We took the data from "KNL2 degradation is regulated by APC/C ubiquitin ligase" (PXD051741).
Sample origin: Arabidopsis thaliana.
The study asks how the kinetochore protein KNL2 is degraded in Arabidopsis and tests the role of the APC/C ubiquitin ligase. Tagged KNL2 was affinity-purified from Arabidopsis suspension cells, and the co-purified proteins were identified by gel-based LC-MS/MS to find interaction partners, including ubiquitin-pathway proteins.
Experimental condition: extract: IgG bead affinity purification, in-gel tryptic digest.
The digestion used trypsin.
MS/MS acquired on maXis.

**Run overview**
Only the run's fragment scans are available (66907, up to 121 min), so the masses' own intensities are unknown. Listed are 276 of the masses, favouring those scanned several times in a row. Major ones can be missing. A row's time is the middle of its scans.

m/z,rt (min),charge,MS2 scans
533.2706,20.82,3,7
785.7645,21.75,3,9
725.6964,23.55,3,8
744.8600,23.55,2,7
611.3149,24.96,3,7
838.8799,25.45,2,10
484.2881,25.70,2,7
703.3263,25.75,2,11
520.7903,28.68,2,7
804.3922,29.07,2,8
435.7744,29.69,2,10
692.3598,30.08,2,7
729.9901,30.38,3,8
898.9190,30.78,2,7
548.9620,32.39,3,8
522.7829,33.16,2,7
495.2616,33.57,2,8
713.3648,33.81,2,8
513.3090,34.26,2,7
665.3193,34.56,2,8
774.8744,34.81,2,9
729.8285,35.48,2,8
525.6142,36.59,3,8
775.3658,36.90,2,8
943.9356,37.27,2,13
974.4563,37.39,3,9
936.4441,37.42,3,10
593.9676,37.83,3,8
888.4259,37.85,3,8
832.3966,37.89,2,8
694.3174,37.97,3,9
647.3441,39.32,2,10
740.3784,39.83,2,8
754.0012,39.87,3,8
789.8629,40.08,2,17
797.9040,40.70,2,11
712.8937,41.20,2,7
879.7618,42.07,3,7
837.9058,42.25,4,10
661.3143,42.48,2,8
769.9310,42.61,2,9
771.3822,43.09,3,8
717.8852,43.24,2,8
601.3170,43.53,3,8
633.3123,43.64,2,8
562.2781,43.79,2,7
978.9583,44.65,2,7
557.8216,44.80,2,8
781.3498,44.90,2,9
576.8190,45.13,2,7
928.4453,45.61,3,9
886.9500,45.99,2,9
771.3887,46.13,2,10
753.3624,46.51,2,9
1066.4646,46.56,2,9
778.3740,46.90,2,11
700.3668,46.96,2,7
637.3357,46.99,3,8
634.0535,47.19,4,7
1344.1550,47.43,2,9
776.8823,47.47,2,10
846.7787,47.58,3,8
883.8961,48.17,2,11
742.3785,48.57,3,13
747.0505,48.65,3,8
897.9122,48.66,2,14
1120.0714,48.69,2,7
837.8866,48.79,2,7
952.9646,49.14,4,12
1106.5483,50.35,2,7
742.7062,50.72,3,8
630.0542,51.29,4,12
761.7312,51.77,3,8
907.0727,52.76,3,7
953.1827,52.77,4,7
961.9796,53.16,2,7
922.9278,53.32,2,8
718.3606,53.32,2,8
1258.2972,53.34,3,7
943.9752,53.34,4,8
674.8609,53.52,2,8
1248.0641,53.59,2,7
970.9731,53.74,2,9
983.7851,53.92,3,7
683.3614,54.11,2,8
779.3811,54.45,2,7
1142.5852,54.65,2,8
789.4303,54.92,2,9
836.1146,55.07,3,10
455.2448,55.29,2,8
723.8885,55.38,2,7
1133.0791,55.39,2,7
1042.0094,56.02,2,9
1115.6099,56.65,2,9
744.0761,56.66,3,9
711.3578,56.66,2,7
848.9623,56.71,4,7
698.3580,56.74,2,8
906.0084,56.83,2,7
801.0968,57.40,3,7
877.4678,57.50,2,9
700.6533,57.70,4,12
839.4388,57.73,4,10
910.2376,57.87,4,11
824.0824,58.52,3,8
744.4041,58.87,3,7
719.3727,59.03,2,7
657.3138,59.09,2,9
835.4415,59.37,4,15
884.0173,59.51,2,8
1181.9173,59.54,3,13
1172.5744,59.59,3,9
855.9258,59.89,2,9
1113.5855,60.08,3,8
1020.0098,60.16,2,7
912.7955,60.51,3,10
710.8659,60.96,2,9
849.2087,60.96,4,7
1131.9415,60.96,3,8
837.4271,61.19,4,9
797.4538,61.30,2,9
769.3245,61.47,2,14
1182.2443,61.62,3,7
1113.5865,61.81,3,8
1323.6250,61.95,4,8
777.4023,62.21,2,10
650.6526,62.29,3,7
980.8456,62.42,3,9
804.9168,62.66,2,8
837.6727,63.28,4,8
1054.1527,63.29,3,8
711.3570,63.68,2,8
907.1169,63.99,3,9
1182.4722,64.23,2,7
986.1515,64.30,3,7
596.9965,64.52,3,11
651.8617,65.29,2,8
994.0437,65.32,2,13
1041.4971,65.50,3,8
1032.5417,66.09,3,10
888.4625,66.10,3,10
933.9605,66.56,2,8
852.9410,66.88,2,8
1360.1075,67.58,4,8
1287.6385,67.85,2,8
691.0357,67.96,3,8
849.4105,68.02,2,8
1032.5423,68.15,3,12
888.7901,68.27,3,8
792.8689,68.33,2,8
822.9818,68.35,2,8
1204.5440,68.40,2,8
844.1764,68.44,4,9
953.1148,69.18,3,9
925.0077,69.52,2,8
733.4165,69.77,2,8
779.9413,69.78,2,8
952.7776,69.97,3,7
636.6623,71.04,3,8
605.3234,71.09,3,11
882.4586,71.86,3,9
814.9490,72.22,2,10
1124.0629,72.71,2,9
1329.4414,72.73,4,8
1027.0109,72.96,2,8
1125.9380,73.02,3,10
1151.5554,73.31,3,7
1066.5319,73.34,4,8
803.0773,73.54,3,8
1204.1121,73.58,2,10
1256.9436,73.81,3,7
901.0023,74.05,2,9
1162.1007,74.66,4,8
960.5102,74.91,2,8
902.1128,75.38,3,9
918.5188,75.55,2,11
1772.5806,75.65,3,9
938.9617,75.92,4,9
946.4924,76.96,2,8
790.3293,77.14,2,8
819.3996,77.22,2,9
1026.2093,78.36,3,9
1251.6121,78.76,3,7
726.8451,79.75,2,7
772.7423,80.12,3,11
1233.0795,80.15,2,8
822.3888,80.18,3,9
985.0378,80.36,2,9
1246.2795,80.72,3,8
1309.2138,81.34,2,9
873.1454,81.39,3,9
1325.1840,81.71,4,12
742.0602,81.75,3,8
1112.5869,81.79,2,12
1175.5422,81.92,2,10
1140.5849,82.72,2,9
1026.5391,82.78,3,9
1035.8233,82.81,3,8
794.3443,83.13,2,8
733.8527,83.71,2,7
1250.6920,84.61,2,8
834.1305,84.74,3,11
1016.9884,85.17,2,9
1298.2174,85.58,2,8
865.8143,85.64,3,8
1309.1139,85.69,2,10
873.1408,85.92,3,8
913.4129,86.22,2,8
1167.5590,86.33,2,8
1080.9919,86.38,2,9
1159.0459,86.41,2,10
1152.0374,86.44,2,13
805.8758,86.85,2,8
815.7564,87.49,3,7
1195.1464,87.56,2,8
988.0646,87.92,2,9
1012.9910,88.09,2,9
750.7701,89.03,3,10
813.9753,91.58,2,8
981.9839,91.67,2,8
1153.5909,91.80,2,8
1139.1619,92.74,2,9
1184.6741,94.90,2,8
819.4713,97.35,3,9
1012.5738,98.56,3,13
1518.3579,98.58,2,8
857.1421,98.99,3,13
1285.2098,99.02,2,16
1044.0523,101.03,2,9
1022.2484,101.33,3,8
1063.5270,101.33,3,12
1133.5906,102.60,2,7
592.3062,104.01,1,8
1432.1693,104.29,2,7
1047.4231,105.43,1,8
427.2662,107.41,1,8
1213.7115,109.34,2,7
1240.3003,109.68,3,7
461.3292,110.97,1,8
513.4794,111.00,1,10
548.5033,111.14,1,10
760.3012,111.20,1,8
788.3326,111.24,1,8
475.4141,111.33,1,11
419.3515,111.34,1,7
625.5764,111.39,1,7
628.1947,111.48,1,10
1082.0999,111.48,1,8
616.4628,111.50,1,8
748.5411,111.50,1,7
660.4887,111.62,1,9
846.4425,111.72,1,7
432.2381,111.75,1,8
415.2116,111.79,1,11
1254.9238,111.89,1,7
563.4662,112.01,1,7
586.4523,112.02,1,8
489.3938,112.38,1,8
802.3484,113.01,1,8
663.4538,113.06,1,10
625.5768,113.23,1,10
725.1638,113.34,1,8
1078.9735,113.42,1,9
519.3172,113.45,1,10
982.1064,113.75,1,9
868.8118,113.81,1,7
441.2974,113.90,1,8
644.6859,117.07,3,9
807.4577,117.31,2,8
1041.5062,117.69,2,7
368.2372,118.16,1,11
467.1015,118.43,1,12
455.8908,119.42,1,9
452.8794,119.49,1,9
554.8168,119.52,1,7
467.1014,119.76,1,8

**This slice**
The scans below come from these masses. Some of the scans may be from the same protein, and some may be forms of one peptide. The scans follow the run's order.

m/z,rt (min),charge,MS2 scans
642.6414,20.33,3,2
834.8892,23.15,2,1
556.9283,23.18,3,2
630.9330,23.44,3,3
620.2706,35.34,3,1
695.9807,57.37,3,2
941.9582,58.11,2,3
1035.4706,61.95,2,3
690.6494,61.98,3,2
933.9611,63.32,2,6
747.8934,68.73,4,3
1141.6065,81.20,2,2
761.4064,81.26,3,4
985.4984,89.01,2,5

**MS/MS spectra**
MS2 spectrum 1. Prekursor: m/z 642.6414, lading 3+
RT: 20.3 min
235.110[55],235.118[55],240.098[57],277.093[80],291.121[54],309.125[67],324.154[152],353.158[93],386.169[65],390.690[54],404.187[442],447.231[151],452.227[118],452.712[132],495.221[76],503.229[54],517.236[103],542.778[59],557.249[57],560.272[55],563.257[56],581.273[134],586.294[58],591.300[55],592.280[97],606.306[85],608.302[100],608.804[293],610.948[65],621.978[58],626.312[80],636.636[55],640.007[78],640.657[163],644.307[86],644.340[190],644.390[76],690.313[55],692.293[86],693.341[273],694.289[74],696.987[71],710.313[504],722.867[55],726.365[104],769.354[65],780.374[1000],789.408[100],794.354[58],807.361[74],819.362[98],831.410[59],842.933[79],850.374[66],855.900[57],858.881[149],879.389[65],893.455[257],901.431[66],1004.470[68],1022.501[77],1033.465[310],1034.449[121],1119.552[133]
Best match: NTHVEEPPEISSSDKEK
Match confidence: confident
Close rivals: none found
Annotation: 324.154 -> int(EPP), 353.158 -> b3, 390.690 -> y7++, 404.187 -> b7++, 447.231 -> y8++, 452.227 -> b4, 452.712 -> b8++, 495.221 -> int(HVEE), 517.236 -> b9++, 560.272 -> y10++, 563.257 -> b5-H2O, 581.273 -> b5, 606.306 -> y5, 608.804 -> y11++, 636.636 -> precursor-H2O+++, 692.293 -> b6-H2O, 693.341 -> y6, 710.313 -> b6, 780.374 -> y7, 807.361 -> b7, 855.900 -> y15++, 893.455 -> y8, 1004.470 -> y9-H2O, 1022.501 -> y9, 1033.465 -> b9, 1119.552 -> y10

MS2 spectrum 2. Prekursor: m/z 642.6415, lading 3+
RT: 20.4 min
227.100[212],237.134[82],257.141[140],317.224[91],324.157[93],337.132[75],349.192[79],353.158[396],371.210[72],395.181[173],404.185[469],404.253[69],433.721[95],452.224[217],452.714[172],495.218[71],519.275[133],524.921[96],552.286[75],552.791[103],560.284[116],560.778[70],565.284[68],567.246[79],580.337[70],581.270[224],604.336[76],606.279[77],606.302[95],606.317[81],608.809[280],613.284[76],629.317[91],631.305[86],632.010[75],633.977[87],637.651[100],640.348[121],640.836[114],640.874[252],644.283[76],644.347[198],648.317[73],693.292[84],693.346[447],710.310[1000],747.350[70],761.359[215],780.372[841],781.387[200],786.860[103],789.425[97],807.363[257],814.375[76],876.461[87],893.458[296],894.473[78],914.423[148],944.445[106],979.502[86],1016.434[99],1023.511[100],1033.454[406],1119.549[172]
The same precursor as scan 1 and at about the same time. Recurring here: that scan's b9, y5, y6, y7, y8, y10, y10++ and y11++.
Best match: NTHVEEPPEISSSDKEK
Match confidence: confident
Close rivals: none found
Annotation: 237.134 -> int(HV), 324.157 -> int(EPP), 353.158 -> b3, 395.181 -> b7-H2O++, 404.185 -> b7++, 404.253 -> y3, 452.224 -> b4, 452.714 -> b8++, 495.218 -> int(HVEE), 519.275 -> y4, 560.284 -> y10++, 581.270 -> b5, 606.317 -> y5, 608.809 -> y11++, 693.292 -> b6-NH3, 693.346 -> y6, 710.310 -> b6, 780.372 -> y7, 807.363 -> b7, 893.458 -> y8, 1016.434 -> b9-NH3, 1033.454 -> b9, 1119.549 -> y10

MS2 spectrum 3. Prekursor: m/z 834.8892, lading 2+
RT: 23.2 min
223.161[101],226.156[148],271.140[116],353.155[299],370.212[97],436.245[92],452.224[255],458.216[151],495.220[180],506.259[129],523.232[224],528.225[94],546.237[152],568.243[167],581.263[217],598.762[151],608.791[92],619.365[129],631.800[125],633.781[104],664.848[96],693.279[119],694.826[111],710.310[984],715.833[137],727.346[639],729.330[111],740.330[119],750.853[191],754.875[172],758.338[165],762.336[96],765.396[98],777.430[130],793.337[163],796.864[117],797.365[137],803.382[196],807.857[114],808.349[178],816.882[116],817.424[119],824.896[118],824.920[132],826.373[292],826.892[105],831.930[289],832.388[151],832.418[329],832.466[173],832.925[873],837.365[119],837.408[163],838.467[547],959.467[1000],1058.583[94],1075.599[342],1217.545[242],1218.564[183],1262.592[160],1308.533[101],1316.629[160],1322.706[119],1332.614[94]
Relative to scan 1, this peptide measures about 257.14 Da lighter. Shared peaks include that scan's b3, b4, b5 and b6. Shifted by that mass, divided by the ion's charge: scan 1's y7 to 523.232 (y5 here), y15++ to 727.346 (y13++ here).
Best match: NTHVEEPPEISSSDK
Match confidence: probable
Close rivals: none found
Annotation: 353.155 -> b3, 452.224 -> b4, 495.220 -> int(HVEE), 523.232 -> y5, 581.263 -> b5, 693.279 -> b6-NH3, 710.310 -> b6, 727.346 -> y13++, 826.373 -> precursor-NH3++, 959.467 -> y9, 1217.545 -> y11, 1316.629 -> y12

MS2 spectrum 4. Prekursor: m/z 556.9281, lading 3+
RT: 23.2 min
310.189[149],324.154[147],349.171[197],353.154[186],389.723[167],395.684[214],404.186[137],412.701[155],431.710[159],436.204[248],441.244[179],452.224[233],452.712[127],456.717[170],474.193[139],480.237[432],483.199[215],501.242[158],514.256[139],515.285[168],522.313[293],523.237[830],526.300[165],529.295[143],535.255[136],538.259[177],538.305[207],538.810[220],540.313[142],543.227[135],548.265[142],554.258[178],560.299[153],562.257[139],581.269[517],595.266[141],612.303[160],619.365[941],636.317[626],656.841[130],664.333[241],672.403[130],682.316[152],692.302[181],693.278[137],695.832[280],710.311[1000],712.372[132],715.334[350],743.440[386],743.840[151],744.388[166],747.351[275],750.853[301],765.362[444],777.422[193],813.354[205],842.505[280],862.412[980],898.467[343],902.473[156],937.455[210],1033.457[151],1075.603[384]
Same neutral mass as scan 3, in a different charge state and at about the same time. Shared peaks include that scan's b3, b4, b5, b6 and y5.
Best match: NTHVEEPPEISSSDK
Match confidence: confident
Close rivals: none found
Annotation: 324.154 -> int(EPP), 349.171 -> y3, 353.154 -> b3, 404.186 -> b7++, 431.710 -> y8++, 436.204 -> y4, 452.224 -> b4, 452.712 -> b8++, 480.237 -> y9++, 523.237 -> y5, 581.269 -> b5, 636.317 -> y6, 682.316 -> a6, 692.302 -> b6-H2O, 693.278 -> b6-NH3, 710.311 -> b6, 747.351 -> y7-H2O, 765.362 -> y7, 862.412 -> y8, 1033.457 -> b9

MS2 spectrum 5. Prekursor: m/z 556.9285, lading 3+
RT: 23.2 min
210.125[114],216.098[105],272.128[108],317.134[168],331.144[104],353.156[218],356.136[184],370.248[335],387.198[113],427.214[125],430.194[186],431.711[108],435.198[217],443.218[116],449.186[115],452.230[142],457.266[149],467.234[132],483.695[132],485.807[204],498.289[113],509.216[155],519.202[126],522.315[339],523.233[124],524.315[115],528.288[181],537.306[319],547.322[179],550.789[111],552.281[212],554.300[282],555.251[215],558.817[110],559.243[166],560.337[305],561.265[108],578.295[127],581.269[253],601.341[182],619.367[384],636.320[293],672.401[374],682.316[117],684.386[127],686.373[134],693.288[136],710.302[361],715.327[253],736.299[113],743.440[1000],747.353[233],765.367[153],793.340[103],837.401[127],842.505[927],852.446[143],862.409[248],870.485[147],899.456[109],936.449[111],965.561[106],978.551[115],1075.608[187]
Same neutral mass as scan 3, at another charge and at about the same time. Shared peaks include scan 3's b3, b4, b5, b6 and y5.
Best match: NTHVEEPPEISSSDK
Match confidence: confident
Close rivals: none found
Annotation: 216.098 -> b2, 353.156 -> b3, 431.711 -> y8++, 435.198 -> b4-NH3, 452.230 -> b4, 523.233 -> y5, 581.269 -> b5, 636.320 -> y6, 682.316 -> a6, 693.288 -> b6-NH3, 710.302 -> b6, 747.353 -> y7-H2O, 765.367 -> y7, 862.409 -> y8

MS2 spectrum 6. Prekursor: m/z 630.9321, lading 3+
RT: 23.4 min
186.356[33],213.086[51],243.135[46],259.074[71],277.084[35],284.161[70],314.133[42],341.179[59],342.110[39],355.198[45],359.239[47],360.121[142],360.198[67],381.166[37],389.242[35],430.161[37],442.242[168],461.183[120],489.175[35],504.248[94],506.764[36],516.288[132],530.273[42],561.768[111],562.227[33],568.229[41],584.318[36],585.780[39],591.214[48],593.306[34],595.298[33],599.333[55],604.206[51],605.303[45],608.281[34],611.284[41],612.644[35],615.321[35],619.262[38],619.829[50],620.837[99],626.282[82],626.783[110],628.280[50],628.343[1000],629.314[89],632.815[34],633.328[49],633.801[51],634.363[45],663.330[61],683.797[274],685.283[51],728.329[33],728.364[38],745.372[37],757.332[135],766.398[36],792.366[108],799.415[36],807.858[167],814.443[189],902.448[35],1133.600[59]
Best match: EM[Oxidation]TFDEDSKEM[Oxidation]GVANR
Match confidence: confident
Close rivals: none found
Annotation: 213.086 -> b2-CH4SO, 259.074 -> b2-H2O, 277.084 -> b2, 314.133 -> b3-CH4SO, 360.121 -> b3-H2O, 360.198 -> y3, 442.242 -> y4-NH3, 504.248 -> y9++, 516.288 -> y5, 561.768 -> y10++, 626.282 -> y11++, 626.783 -> y11++ 13C, 663.330 -> y6, 683.797 -> y12++, 728.364 -> y7-CH4SO, 757.332 -> y13++, 792.366 -> y7, 807.858 -> y14++, 902.448 -> y8-H2O

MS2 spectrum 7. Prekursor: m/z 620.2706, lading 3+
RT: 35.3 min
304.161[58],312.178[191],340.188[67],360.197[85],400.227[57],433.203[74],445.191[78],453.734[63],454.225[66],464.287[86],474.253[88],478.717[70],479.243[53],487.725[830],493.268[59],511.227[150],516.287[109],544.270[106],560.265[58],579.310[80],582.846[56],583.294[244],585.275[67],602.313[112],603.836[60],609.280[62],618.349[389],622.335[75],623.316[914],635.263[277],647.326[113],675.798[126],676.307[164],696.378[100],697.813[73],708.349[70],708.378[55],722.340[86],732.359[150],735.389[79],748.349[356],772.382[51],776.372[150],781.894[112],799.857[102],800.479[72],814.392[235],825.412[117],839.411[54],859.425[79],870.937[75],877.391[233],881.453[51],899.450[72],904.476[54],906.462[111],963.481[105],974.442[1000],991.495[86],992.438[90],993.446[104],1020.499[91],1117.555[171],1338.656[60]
Best match: EMTFDEDSKEMGVANR
Match confidence: probable
Close rivals: none found
Annotation: 360.197 -> y3, 516.287 -> y5, 609.280 -> y11-H2O++, 647.326 -> y6, 675.798 -> y12++, 776.372 -> y7, 799.857 -> y14++, 991.495 -> y9

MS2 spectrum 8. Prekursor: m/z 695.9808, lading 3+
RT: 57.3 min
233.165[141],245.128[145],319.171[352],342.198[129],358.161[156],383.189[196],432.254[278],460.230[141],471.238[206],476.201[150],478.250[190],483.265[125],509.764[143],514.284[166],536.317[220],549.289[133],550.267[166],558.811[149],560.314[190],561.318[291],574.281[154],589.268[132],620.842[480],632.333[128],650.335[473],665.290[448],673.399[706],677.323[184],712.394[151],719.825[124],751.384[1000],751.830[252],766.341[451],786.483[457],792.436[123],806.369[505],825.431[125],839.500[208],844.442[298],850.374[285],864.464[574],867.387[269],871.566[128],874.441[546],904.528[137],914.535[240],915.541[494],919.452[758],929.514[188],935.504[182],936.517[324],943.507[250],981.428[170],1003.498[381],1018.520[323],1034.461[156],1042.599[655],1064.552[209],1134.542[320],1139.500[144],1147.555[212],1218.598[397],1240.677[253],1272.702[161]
Best match: IDLEEAFESANTTDEM[Oxidation]VR
Match confidence: probable
Close rivals: none found
Annotation: 342.198 -> b3, 471.238 -> b4, 550.267 -> y4, 665.290 -> y5, 766.341 -> y6, 850.374 -> y7-NH3, 867.387 -> y7, 981.428 -> y8, 1034.461 -> b9, 1139.500 -> y10

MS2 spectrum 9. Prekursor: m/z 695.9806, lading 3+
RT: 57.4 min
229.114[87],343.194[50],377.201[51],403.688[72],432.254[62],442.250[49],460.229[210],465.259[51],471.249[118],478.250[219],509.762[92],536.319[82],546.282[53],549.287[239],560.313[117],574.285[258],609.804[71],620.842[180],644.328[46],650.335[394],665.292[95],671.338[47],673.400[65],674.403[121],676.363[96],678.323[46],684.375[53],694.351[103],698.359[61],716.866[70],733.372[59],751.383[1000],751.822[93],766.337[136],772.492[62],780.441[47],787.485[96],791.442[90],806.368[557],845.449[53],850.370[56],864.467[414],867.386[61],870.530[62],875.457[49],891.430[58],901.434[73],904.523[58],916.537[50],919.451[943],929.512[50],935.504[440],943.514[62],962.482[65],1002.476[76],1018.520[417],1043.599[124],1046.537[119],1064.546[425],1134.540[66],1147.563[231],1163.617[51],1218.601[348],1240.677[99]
The same precursor as scan 8 and at about the same time. Recurring here: scan 8's b4, y5, y6 and y7.
Best match: IDLEEAFESANTTDEM[Oxidation]VR
Match confidence: probable
Close rivals: none found
Annotation: 229.114 -> b2, 471.249 -> b4, 665.292 -> y5, 671.338 -> b6, 766.337 -> y6, 850.370 -> y7-NH3, 867.386 -> y7

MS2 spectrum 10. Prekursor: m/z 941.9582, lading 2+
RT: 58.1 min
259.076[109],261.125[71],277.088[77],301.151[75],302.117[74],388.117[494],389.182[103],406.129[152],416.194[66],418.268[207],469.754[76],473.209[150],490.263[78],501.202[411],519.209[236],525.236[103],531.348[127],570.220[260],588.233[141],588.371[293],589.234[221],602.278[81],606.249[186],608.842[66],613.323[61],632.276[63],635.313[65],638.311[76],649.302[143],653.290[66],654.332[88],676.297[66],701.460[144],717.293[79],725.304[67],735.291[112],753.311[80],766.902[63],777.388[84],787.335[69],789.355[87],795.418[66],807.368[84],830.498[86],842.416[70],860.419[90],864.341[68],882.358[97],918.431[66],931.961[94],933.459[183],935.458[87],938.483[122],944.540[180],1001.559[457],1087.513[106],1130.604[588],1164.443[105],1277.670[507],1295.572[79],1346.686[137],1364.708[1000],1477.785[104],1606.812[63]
Best match: EM[Oxidation]ELSFEGNELGLSALK
Match confidence: confident
Close rivals: none found
Annotation: 259.076 -> b2-H2O, 277.088 -> b2, 388.117 -> b3-H2O, 406.129 -> b3, 418.268 -> y4, 501.202 -> b4-H2O, 519.209 -> b4, 531.348 -> y5, 588.233 -> b5-H2O, 588.371 -> y6, 606.249 -> b5, 701.460 -> y7, 735.291 -> b6-H2O, 753.311 -> b6, 795.418 -> y15-NH3++, 830.498 -> y8, 864.341 -> b7-H2O, 882.358 -> b7, 933.459 -> precursor-NH3++, 944.540 -> y9, 1001.559 -> y10, 1130.604 -> y11, 1164.443 -> b10-H2O, 1277.670 -> y12, 1346.686 -> y13-H2O, 1364.708 -> y13, 1477.785 -> y14, 1606.812 -> y15

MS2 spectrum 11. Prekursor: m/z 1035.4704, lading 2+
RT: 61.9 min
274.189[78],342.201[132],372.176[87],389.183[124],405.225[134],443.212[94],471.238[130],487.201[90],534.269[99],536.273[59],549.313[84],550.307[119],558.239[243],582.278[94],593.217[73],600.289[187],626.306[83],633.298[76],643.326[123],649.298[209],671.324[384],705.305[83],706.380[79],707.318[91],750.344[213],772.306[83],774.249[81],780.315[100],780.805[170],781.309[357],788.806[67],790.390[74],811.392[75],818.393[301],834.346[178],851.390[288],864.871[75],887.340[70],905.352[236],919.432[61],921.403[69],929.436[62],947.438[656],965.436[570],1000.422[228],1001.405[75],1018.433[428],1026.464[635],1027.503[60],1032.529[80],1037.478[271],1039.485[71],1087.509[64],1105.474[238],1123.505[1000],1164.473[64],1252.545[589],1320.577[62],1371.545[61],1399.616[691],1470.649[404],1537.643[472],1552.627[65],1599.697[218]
Relative to scan 9, the neutral mass is about 15.99 Da lighter. The peaks in common include that scan's b4 and b6. Moved by the same mass: scan 9's y5 to 649.298, y6 to 750.344, y7 to 851.390.
Best match: IDLEEAFESANTTDEMVR
Match confidence: confident
Close rivals: none found
Annotation: 274.189 -> y2, 342.201 -> b3, 372.176 -> int(LEE), 405.225 -> y3, 443.212 -> int(LEEA), 471.238 -> b4, 487.201 -> int(DLEE), 534.269 -> y4, 582.278 -> b5-H2O, 600.289 -> b5, 643.326 -> a6, 649.298 -> y5, 671.324 -> b6, 750.344 -> y6, 818.393 -> b7, 851.390 -> y7, 864.871 -> y15++, 921.403 -> y16++, 929.436 -> b8-H2O, 947.438 -> b8, 965.436 -> y8, 1026.464 -> precursor-H2O++, 1087.509 -> b10-H2O, 1123.505 -> y10, 1252.545 -> y11, 1320.577 -> b12, 1399.616 -> y12, 1470.649 -> y13, 1599.697 -> y14

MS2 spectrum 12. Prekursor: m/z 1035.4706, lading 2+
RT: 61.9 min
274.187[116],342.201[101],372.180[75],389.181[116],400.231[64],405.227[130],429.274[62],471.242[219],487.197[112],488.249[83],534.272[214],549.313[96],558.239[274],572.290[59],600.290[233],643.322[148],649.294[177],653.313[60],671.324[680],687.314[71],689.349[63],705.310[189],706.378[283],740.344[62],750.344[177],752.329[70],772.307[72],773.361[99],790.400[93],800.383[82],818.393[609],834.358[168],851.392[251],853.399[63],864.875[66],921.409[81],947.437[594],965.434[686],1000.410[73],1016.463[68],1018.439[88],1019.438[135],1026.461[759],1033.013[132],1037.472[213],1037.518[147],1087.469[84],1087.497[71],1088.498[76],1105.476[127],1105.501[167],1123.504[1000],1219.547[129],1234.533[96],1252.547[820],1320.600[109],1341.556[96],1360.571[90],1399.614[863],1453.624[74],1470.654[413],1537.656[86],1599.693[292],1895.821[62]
Same precursor as scan 11 and at about the same time. Shared peaks include that scan's y8, y10, y11, y12, y13, y14, y15++ and y16++.
Best match: IDLEEAFESANTTDEMVR
Match confidence: confident
Close rivals: none found
Annotation: 274.187 -> y2, 342.201 -> b3, 405.227 -> y3, 471.242 -> b4, 534.272 -> y4, 572.290 -> a5, 600.290 -> b5, 649.294 -> y5, 653.313 -> b6-H2O, 671.324 -> b6, 750.344 -> y6, 790.400 -> a7, 800.383 -> b7-H2O, 818.393 -> b7, 834.358 -> y7-NH3, 851.392 -> y7, 864.875 -> y15++, 921.409 -> y16++, 947.437 -> b8, 965.434 -> y8, 1016.463 -> b9-H2O, 1019.438 -> y9-NH3, 1026.461 -> precursor-H2O++, 1087.497 -> b10-H2O, 1088.498 -> b10-H2O 13C, 1105.501 -> b10, 1123.504 -> y10, 1219.547 -> b11, 1234.533 -> y11-H2O, 1252.547 -> y11, 1320.600 -> b12, 1399.614 -> y12, 1453.624 -> y13-NH3, 1470.654 -> y13, 1599.693 -> y14, 1895.821 -> b17

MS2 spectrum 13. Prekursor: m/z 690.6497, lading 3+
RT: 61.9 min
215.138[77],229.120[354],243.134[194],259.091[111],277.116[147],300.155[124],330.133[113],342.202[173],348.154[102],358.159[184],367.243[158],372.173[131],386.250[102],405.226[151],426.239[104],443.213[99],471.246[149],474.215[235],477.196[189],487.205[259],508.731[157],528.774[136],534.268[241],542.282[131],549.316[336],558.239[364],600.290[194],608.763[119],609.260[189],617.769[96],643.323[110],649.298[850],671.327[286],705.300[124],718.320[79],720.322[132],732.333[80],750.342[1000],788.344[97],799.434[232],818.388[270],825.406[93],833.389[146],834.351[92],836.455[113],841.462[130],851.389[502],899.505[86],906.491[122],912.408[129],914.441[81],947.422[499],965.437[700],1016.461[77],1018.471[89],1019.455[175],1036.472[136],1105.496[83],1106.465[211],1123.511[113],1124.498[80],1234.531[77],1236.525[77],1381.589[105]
Same neutral mass as scan 12, in a different charge state and at about the same time. The peaks in common include scan 12's b10, y3, y4, y5, y6, y7, y8 and y10.
Best match: IDLEEAFESANTTDEMVR
Match confidence: confident
Close rivals: none found
Annotation: 215.138 -> int(LE-CO), 229.120 -> b2, 243.134 -> int(LE), 259.091 -> int(EE), 277.116 -> int(FE), 342.202 -> b3, 348.154 -> int(EAF), 358.159 -> int(DLE), 372.173 -> int(LEE), 405.226 -> y3, 443.213 -> int(LEEA), 471.246 -> b4, 474.215 -> y8-H2O++, 477.196 -> int(EEAF), 487.205 -> int(DLEE), 534.268 -> y4, 600.290 -> b5, 617.769 -> y11-H2O++, 649.298 -> y5, 671.327 -> b6, 732.333 -> y6-H2O, 750.342 -> y6, 818.388 -> b7, 833.389 -> y7-H2O, 834.351 -> y7-NH3, 851.389 -> y7, 912.408 -> y16-H2O++, 947.422 -> b8, 965.437 -> y8, 1016.461 -> b9-H2O, 1018.471 -> y9-H2O, 1019.455 -> y9-NH3, 1036.472 -> y9, 1105.496 -> b10, 1106.465 -> y10-NH3, 1123.511 -> y10, 1234.531 -> y11-H2O, 1381.589 -> y12-H2O

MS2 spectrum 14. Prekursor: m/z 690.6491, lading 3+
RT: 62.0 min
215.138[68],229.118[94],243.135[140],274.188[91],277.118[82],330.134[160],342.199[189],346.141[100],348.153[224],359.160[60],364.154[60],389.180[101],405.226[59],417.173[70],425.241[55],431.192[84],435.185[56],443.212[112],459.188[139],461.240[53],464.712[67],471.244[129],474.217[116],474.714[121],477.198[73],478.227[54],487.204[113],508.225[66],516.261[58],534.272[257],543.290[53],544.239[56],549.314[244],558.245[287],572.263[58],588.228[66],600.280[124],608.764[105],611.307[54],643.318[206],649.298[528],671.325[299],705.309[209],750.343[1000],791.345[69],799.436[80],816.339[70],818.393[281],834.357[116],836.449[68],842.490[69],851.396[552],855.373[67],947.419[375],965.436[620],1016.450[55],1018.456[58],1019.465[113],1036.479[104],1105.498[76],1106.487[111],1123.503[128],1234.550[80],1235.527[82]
Same neutral mass as scan 11, at another charge and at about the same time. Shared peaks include that scan's y2, y3, y4, y5, y6, y7, y8 and y10.
Best match: IDLEEAFESANTTDEMVR
Match confidence: confident
Close rivals: none found
Annotation: 215.138 -> int(LE-CO), 229.118 -> b2, 243.135 -> int(LE), 274.188 -> y2, 277.118 -> int(FE), 342.199 -> b3, 348.153 -> int(EAF), 405.226 -> y3, 435.185 -> int(AFES), 443.212 -> int(LEEA), 471.244 -> b4, 474.217 -> y8-H2O++, 474.714 -> y8-NH3++, 477.198 -> int(EEAF), 487.204 -> int(DLEE), 516.261 -> y4-H2O, 534.272 -> y4, 600.280 -> b5, 649.298 -> y5, 671.325 -> b6, 750.343 -> y6, 791.345 -> y14-H2O++, 818.393 -> b7, 834.357 -> y7-NH3, 851.396 -> y7, 965.436 -> y8, 1016.450 -> b9-H2O, 1018.456 -> y9-H2O, 1036.479 -> y9, 1105.498 -> b10, 1106.487 -> y10-NH3, 1123.503 -> y10, 1234.550 -> y11-H2O, 1235.527 -> y11-NH3

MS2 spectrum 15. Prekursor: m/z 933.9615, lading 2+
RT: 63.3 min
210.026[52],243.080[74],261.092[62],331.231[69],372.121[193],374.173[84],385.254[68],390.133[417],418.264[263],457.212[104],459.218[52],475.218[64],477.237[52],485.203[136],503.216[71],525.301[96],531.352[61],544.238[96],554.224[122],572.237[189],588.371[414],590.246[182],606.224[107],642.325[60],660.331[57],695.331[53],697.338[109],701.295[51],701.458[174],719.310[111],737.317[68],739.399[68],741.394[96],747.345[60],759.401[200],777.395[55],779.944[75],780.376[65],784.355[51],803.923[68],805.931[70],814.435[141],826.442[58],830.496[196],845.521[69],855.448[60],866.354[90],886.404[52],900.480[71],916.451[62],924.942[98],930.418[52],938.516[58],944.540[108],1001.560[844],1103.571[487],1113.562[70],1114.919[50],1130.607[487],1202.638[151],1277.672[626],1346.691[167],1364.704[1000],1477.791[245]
Compared with scan 10, the neutral mass is about 15.99 Da lighter. Recurring here: that scan's y7, y8, y9, y10, y11, y12, y13 and y14. Moved by the same mass: that scan's b2 to 261.092, b3 to 390.133, b4 to 503.216, b5 to 590.246, b6 to 737.317.
Best match: EMELSFEGNELGLSALK
Match confidence: confident
Close rivals: none found
Annotation: 243.080 -> b2-H2O, 261.092 -> b2, 331.231 -> y3, 372.121 -> b3-H2O, 374.173 -> int(MEL), 390.133 -> b3, 418.264 -> y4, 477.237 -> int(ELSF), 485.203 -> b4-H2O, 503.216 -> b4, 531.352 -> y5, 572.237 -> b5-H2O, 588.371 -> y6, 590.246 -> b5, 701.458 -> y7, 719.310 -> b6-H2O, 737.317 -> b6, 739.399 -> y14++, 803.923 -> y15++, 830.496 -> y8, 866.354 -> b7, 924.942 -> precursor-H2O++, 944.540 -> y9, 1001.560 -> y10, 1113.562 -> y11-NH3, 1130.607 -> y11, 1277.672 -> y12, 1346.691 -> y13-H2O, 1364.704 -> y13, 1477.791 -> y14

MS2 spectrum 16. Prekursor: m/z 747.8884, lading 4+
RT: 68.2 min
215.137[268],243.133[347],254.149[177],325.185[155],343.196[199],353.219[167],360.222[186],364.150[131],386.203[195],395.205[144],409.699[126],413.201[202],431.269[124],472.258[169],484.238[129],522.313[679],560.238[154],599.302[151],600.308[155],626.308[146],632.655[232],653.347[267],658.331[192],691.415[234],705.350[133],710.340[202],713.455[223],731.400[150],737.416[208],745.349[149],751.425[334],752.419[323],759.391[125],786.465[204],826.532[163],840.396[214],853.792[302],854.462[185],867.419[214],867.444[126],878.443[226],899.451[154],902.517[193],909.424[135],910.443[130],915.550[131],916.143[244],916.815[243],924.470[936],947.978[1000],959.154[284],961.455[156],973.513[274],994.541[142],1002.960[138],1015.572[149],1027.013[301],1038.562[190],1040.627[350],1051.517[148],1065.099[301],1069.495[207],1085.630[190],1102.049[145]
Best match: LEADGDC[Carbamidomethyl]VVEDVRPVLHAVQLELANVK
Match confidence: probable
Close rivals: none found
Annotation: 215.137 -> a2, 243.133 -> b2, 343.196 -> y3-NH3, 360.222 -> y3, 786.465 -> y7, 916.143 -> y25+++, 959.154 -> y26+++, 1015.572 -> y18++, 1065.099 -> y19++, 1102.049 -> b20++
Probably mixed in: LASAPNDSPFSLLGDVMPHLR, charge 3, m/z 746.38; its peaks: 522.313 -> y4, 752.419 -> y6, 867.444 -> y7, 924.470 -> y8

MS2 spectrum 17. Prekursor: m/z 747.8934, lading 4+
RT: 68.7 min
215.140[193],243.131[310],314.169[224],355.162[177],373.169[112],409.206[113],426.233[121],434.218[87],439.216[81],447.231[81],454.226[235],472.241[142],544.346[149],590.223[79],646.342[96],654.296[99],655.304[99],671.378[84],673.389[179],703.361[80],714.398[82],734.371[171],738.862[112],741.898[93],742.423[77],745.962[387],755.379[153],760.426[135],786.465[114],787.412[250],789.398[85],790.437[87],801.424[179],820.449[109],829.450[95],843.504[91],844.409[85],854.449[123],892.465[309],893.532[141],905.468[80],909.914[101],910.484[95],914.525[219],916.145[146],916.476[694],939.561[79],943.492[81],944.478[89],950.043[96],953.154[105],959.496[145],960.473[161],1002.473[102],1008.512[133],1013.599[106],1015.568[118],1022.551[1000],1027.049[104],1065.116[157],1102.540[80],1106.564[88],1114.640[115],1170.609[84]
The same precursor as scan 16. Recurring here: scan 16's b2, y7, y18++, y19++ and y25+++.
Best match: LEADGDC[Carbamidomethyl]VVEDVRPVLHAVQLELANVK
Match confidence: probable
Close rivals: none found
Annotation: 215.140 -> a2, 243.131 -> b2, 314.169 -> b3, 544.346 -> y5, 673.389 -> y6, 786.465 -> y7, 892.465 -> y24+++, 893.532 -> y16++, 914.525 -> y8, 916.145 -> y25+++, 1013.599 -> y9, 1015.568 -> y18++, 1065.116 -> y19++, 1114.640 -> y20++

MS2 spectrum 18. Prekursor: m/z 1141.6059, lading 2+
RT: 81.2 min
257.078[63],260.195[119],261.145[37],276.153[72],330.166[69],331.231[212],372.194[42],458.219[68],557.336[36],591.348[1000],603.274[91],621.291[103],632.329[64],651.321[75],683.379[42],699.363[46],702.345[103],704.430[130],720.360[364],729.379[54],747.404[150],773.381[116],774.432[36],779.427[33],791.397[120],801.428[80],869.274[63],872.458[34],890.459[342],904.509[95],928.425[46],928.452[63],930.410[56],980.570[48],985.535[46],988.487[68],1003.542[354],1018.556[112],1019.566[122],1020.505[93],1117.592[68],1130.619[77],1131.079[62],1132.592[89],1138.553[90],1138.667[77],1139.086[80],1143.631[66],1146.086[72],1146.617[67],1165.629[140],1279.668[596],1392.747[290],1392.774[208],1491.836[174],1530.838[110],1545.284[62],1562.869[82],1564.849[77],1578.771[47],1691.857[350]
Best match: SLADAYVAVLNFNEALPYALK
Match confidence: confident
Close rivals: none found
Annotation: 260.195 -> y2, 331.231 -> y3, 458.219 -> b5, 591.348 -> y5, 603.274 -> b6-H2O, 621.291 -> b6, 702.345 -> b7-H2O, 704.430 -> y6, 720.360 -> b7, 773.381 -> b8-H2O, 791.397 -> b8, 872.458 -> b9-H2O, 890.459 -> b9, 904.509 -> y8, 985.535 -> b10-H2O, 1003.542 -> b10, 1018.556 -> y9, 1019.566 -> y9 13C, 1117.592 -> b11, 1132.592 -> precursor-H2O++, 1165.629 -> y10, 1279.668 -> y11, 1392.747 -> y12, 1491.836 -> y13, 1562.869 -> y14, 1578.771 -> b15, 1691.857 -> b16

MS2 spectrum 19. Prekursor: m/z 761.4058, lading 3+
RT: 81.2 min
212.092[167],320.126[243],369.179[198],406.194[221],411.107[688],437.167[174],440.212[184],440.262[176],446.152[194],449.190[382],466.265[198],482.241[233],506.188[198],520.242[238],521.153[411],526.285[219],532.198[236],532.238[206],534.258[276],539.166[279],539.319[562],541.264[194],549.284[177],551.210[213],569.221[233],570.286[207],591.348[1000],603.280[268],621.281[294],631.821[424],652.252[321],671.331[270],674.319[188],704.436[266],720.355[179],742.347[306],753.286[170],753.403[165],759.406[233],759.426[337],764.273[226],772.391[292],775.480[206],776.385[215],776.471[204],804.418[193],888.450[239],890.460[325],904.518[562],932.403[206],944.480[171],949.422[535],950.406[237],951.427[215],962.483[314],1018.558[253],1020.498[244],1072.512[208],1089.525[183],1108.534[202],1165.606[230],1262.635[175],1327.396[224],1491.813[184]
The same neutral mass as scan 18, at another charge and at about the same time. The peaks in common include scan 18's b7, b9, y5, y6, y8, y9, y10 and y13.
Best match: SLADAYVAVLNFNEALPYALK
Match confidence: confident
Close rivals: none found
Annotation: 369.179 -> b4-H2O, 440.212 -> b5-H2O, 591.348 -> y5, 603.280 -> b6-H2O, 621.281 -> b6, 631.821 -> y11-NH3++, 704.436 -> y6, 720.355 -> b7, 775.480 -> y7, 890.460 -> b9, 904.518 -> y8, 1018.558 -> y9, 1165.606 -> y10, 1262.635 -> y11-NH3, 1491.813 -> y13

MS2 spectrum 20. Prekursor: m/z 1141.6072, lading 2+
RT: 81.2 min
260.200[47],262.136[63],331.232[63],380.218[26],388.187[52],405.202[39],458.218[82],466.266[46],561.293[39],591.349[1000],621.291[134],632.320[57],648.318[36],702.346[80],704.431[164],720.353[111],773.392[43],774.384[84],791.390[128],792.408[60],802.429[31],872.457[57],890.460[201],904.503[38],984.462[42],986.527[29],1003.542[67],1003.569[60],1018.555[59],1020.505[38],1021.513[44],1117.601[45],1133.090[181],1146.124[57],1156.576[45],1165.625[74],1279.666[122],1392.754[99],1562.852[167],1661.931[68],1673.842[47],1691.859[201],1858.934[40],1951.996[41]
The same precursor as scan 18 and at about the same time. Shared peaks include that scan's y5, y6, y8, y9, y10, y11, y12 and y14.
Best match: SLADAYVAVLNFNEALPYALK
Match confidence: confident
Close rivals: none found
Annotation: 260.200 -> y2, 331.232 -> y3, 458.218 -> b5, 591.349 -> y5, 621.291 -> b6, 702.346 -> b7-H2O, 704.431 -> y6, 720.353 -> b7, 773.392 -> b8-H2O, 791.390 -> b8, 872.457 -> b9-H2O, 890.460 -> b9, 904.503 -> y8, 1003.542 -> b10, 1018.555 -> y9, 1117.601 -> b11, 1133.090 -> precursor-NH3++, 1165.625 -> y10, 1279.666 -> y11, 1392.754 -> y12, 1562.852 -> y14, 1661.931 -> y15, 1673.842 -> b16-H2O, 1691.859 -> b16, 1951.996 -> b18

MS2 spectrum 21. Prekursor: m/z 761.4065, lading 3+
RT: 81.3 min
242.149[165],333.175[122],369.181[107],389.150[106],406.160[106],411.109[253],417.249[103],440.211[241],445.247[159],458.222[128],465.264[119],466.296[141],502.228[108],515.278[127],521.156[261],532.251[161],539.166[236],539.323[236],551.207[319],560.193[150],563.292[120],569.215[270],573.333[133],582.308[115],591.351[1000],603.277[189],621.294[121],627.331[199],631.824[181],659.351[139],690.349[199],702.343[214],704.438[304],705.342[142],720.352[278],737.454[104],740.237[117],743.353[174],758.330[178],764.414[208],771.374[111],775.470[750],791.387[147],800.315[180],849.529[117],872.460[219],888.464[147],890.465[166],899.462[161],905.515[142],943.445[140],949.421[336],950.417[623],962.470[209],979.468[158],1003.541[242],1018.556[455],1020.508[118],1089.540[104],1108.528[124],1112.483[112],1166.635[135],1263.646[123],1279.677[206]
Same neutral mass as scan 18, in a different charge state and at about the same time. The peaks in common include that scan's b7, b8, b9, b10, y5, y6, y9 and y11.
Best match: SLADAYVAVLNFNEALPYALK
Match confidence: confident
Close rivals: none found
Annotation: 369.181 -> b4-H2O, 440.211 -> b5-H2O, 445.247 -> int(ALPY), 458.222 -> b5, 591.351 -> y5, 603.277 -> b6-H2O, 621.294 -> b6, 631.824 -> y11-NH3++, 702.343 -> b7-H2O, 704.438 -> y6, 720.352 -> b7, 775.470 -> y7, 791.387 -> b8, 872.460 -> b9-H2O, 890.465 -> b9, 1003.541 -> b10, 1018.556 -> y9, 1279.677 -> y11

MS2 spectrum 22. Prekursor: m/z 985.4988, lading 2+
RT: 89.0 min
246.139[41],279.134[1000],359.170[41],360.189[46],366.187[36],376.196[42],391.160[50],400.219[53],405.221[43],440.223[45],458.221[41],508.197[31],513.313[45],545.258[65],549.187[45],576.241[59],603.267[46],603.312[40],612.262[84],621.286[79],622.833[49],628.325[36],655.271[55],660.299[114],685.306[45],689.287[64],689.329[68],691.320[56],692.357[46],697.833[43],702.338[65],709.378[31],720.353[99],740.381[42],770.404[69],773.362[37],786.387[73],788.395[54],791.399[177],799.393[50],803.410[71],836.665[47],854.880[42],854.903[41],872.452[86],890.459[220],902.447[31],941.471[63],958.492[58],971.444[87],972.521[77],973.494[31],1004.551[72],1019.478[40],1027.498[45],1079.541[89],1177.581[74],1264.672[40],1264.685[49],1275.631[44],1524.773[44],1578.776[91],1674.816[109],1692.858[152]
Against scan 19, this peptide measures about 312.21 Da lighter. Recurring here: that scan's b6, b7 and b9. Moved by the same mass: that scan's y5 to 279.134 (y2 here).
Best match: SLADAYVAVLNFNEALPY
Match confidence: probable
Close rivals: none found
Annotation: 279.134 -> y2, 391.160 -> int(FNE), 458.221 -> b5, 603.267 -> b6-H2O, 621.286 -> b6, 692.357 -> a7, 702.338 -> b7-H2O, 720.353 -> b7, 791.399 -> b8, 872.452 -> b9-H2O, 890.459 -> b9, 1264.672 -> b12, 1578.776 -> b15, 1674.816 -> b16-NH3

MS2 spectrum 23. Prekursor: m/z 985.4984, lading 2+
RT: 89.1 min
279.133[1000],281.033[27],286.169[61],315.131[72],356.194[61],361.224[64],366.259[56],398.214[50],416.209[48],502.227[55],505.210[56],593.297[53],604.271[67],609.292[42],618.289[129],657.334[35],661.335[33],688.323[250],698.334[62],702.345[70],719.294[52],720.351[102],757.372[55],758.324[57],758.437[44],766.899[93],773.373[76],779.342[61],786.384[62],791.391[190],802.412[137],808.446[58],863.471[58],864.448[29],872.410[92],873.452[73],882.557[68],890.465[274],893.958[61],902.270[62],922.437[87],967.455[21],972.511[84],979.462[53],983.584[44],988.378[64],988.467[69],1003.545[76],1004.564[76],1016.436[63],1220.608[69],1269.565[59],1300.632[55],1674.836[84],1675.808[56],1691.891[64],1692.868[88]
The same precursor as scan 22 and at about the same time. Shared peaks include scan 22's b7, b8, b9 and y2.
Best match: SLADAYVAVLNFNEALPY
Match confidence: probable
Close rivals: none found
Annotation: 279.133 -> y2, 315.131 -> int(NEA), 688.323 -> y6-H2O, 702.345 -> b7-H2O, 720.351 -> b7, 773.373 -> b8-H2O, 791.391 -> b8, 890.465 -> b9, 967.455 -> y8, 1003.545 -> b10, 1674.836 -> b16-NH3, 1691.891 -> b16

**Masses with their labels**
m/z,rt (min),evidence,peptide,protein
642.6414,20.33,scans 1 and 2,NTHVEEPPEISSSDKEK,Glutamyl-tRNA reductase (A0A7G2EGJ3)
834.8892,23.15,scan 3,NTHVEEPPEISSSDK,Glutamyl-tRNA reductase (A0A7G2EGJ3)
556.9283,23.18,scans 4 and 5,NTHVEEPPEISSSDK,Glutamyl-tRNA reductase (A0A7G2EGJ3)
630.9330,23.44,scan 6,EM[Oxidation]TFDEDSKEM[Oxidation]GVANR,Glutamyl-tRNA reductase (A0A7G2EGJ3)
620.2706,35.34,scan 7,EMTFDEDSKEMGVANR,Glutamyl-tRNA reductase (A0A7G2EGJ3)
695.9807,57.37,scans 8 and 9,IDLEEAFESANTTDEM[Oxidation]VR,Glutamyl-tRNA reductase (A0A7G2EGJ3)
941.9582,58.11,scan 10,EM[Oxidation]ELSFEGNELGLSALK,Glutamyl-tRNA reductase (A0A7G2EGJ3)
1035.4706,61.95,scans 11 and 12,IDLEEAFESANTTDEMVR,Glutamyl-tRNA reductase (A0A7G2EGJ3)
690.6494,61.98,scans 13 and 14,IDLEEAFESANTTDEMVR,Glutamyl-tRNA reductase (A0A7G2EGJ3)
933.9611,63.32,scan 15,EMELSFEGNELGLSALK,Glutamyl-tRNA reductase (A0A7G2EGJ3)
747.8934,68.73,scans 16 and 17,LEADGDC[Carbamidomethyl]VVEDVRPVLHAVQLELANVK,Glutamyl-tRNA reductase (A0A7G2EGJ3)
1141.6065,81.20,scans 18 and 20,SLADAYVAVLNFNEALPYALK,Glutamyl-tRNA reductase (A0A7G2EGJ3)
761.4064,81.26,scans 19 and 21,SLADAYVAVLNFNEALPYALK,Glutamyl-tRNA reductase (A0A7G2EGJ3)
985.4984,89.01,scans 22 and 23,SLADAYVAVLNFNEALPY,Glutamyl-tRNA reductase (A0A7G2EGJ3)

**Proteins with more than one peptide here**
- Scans 1, 2, 3, 4, 5, 6, 7, 8, 9, 10, 11, 12, 13, 14, 15, 16, 17, 18, 19, 20, 21, 22 and 23: 8 peptides of Glutamyl-tRNA reductase (AT9943_LOCUS8175, A0A7G2EGJ3). These scans cover residues 603-637, 641-657, 728-754 and 775-811 of its 1151 residues.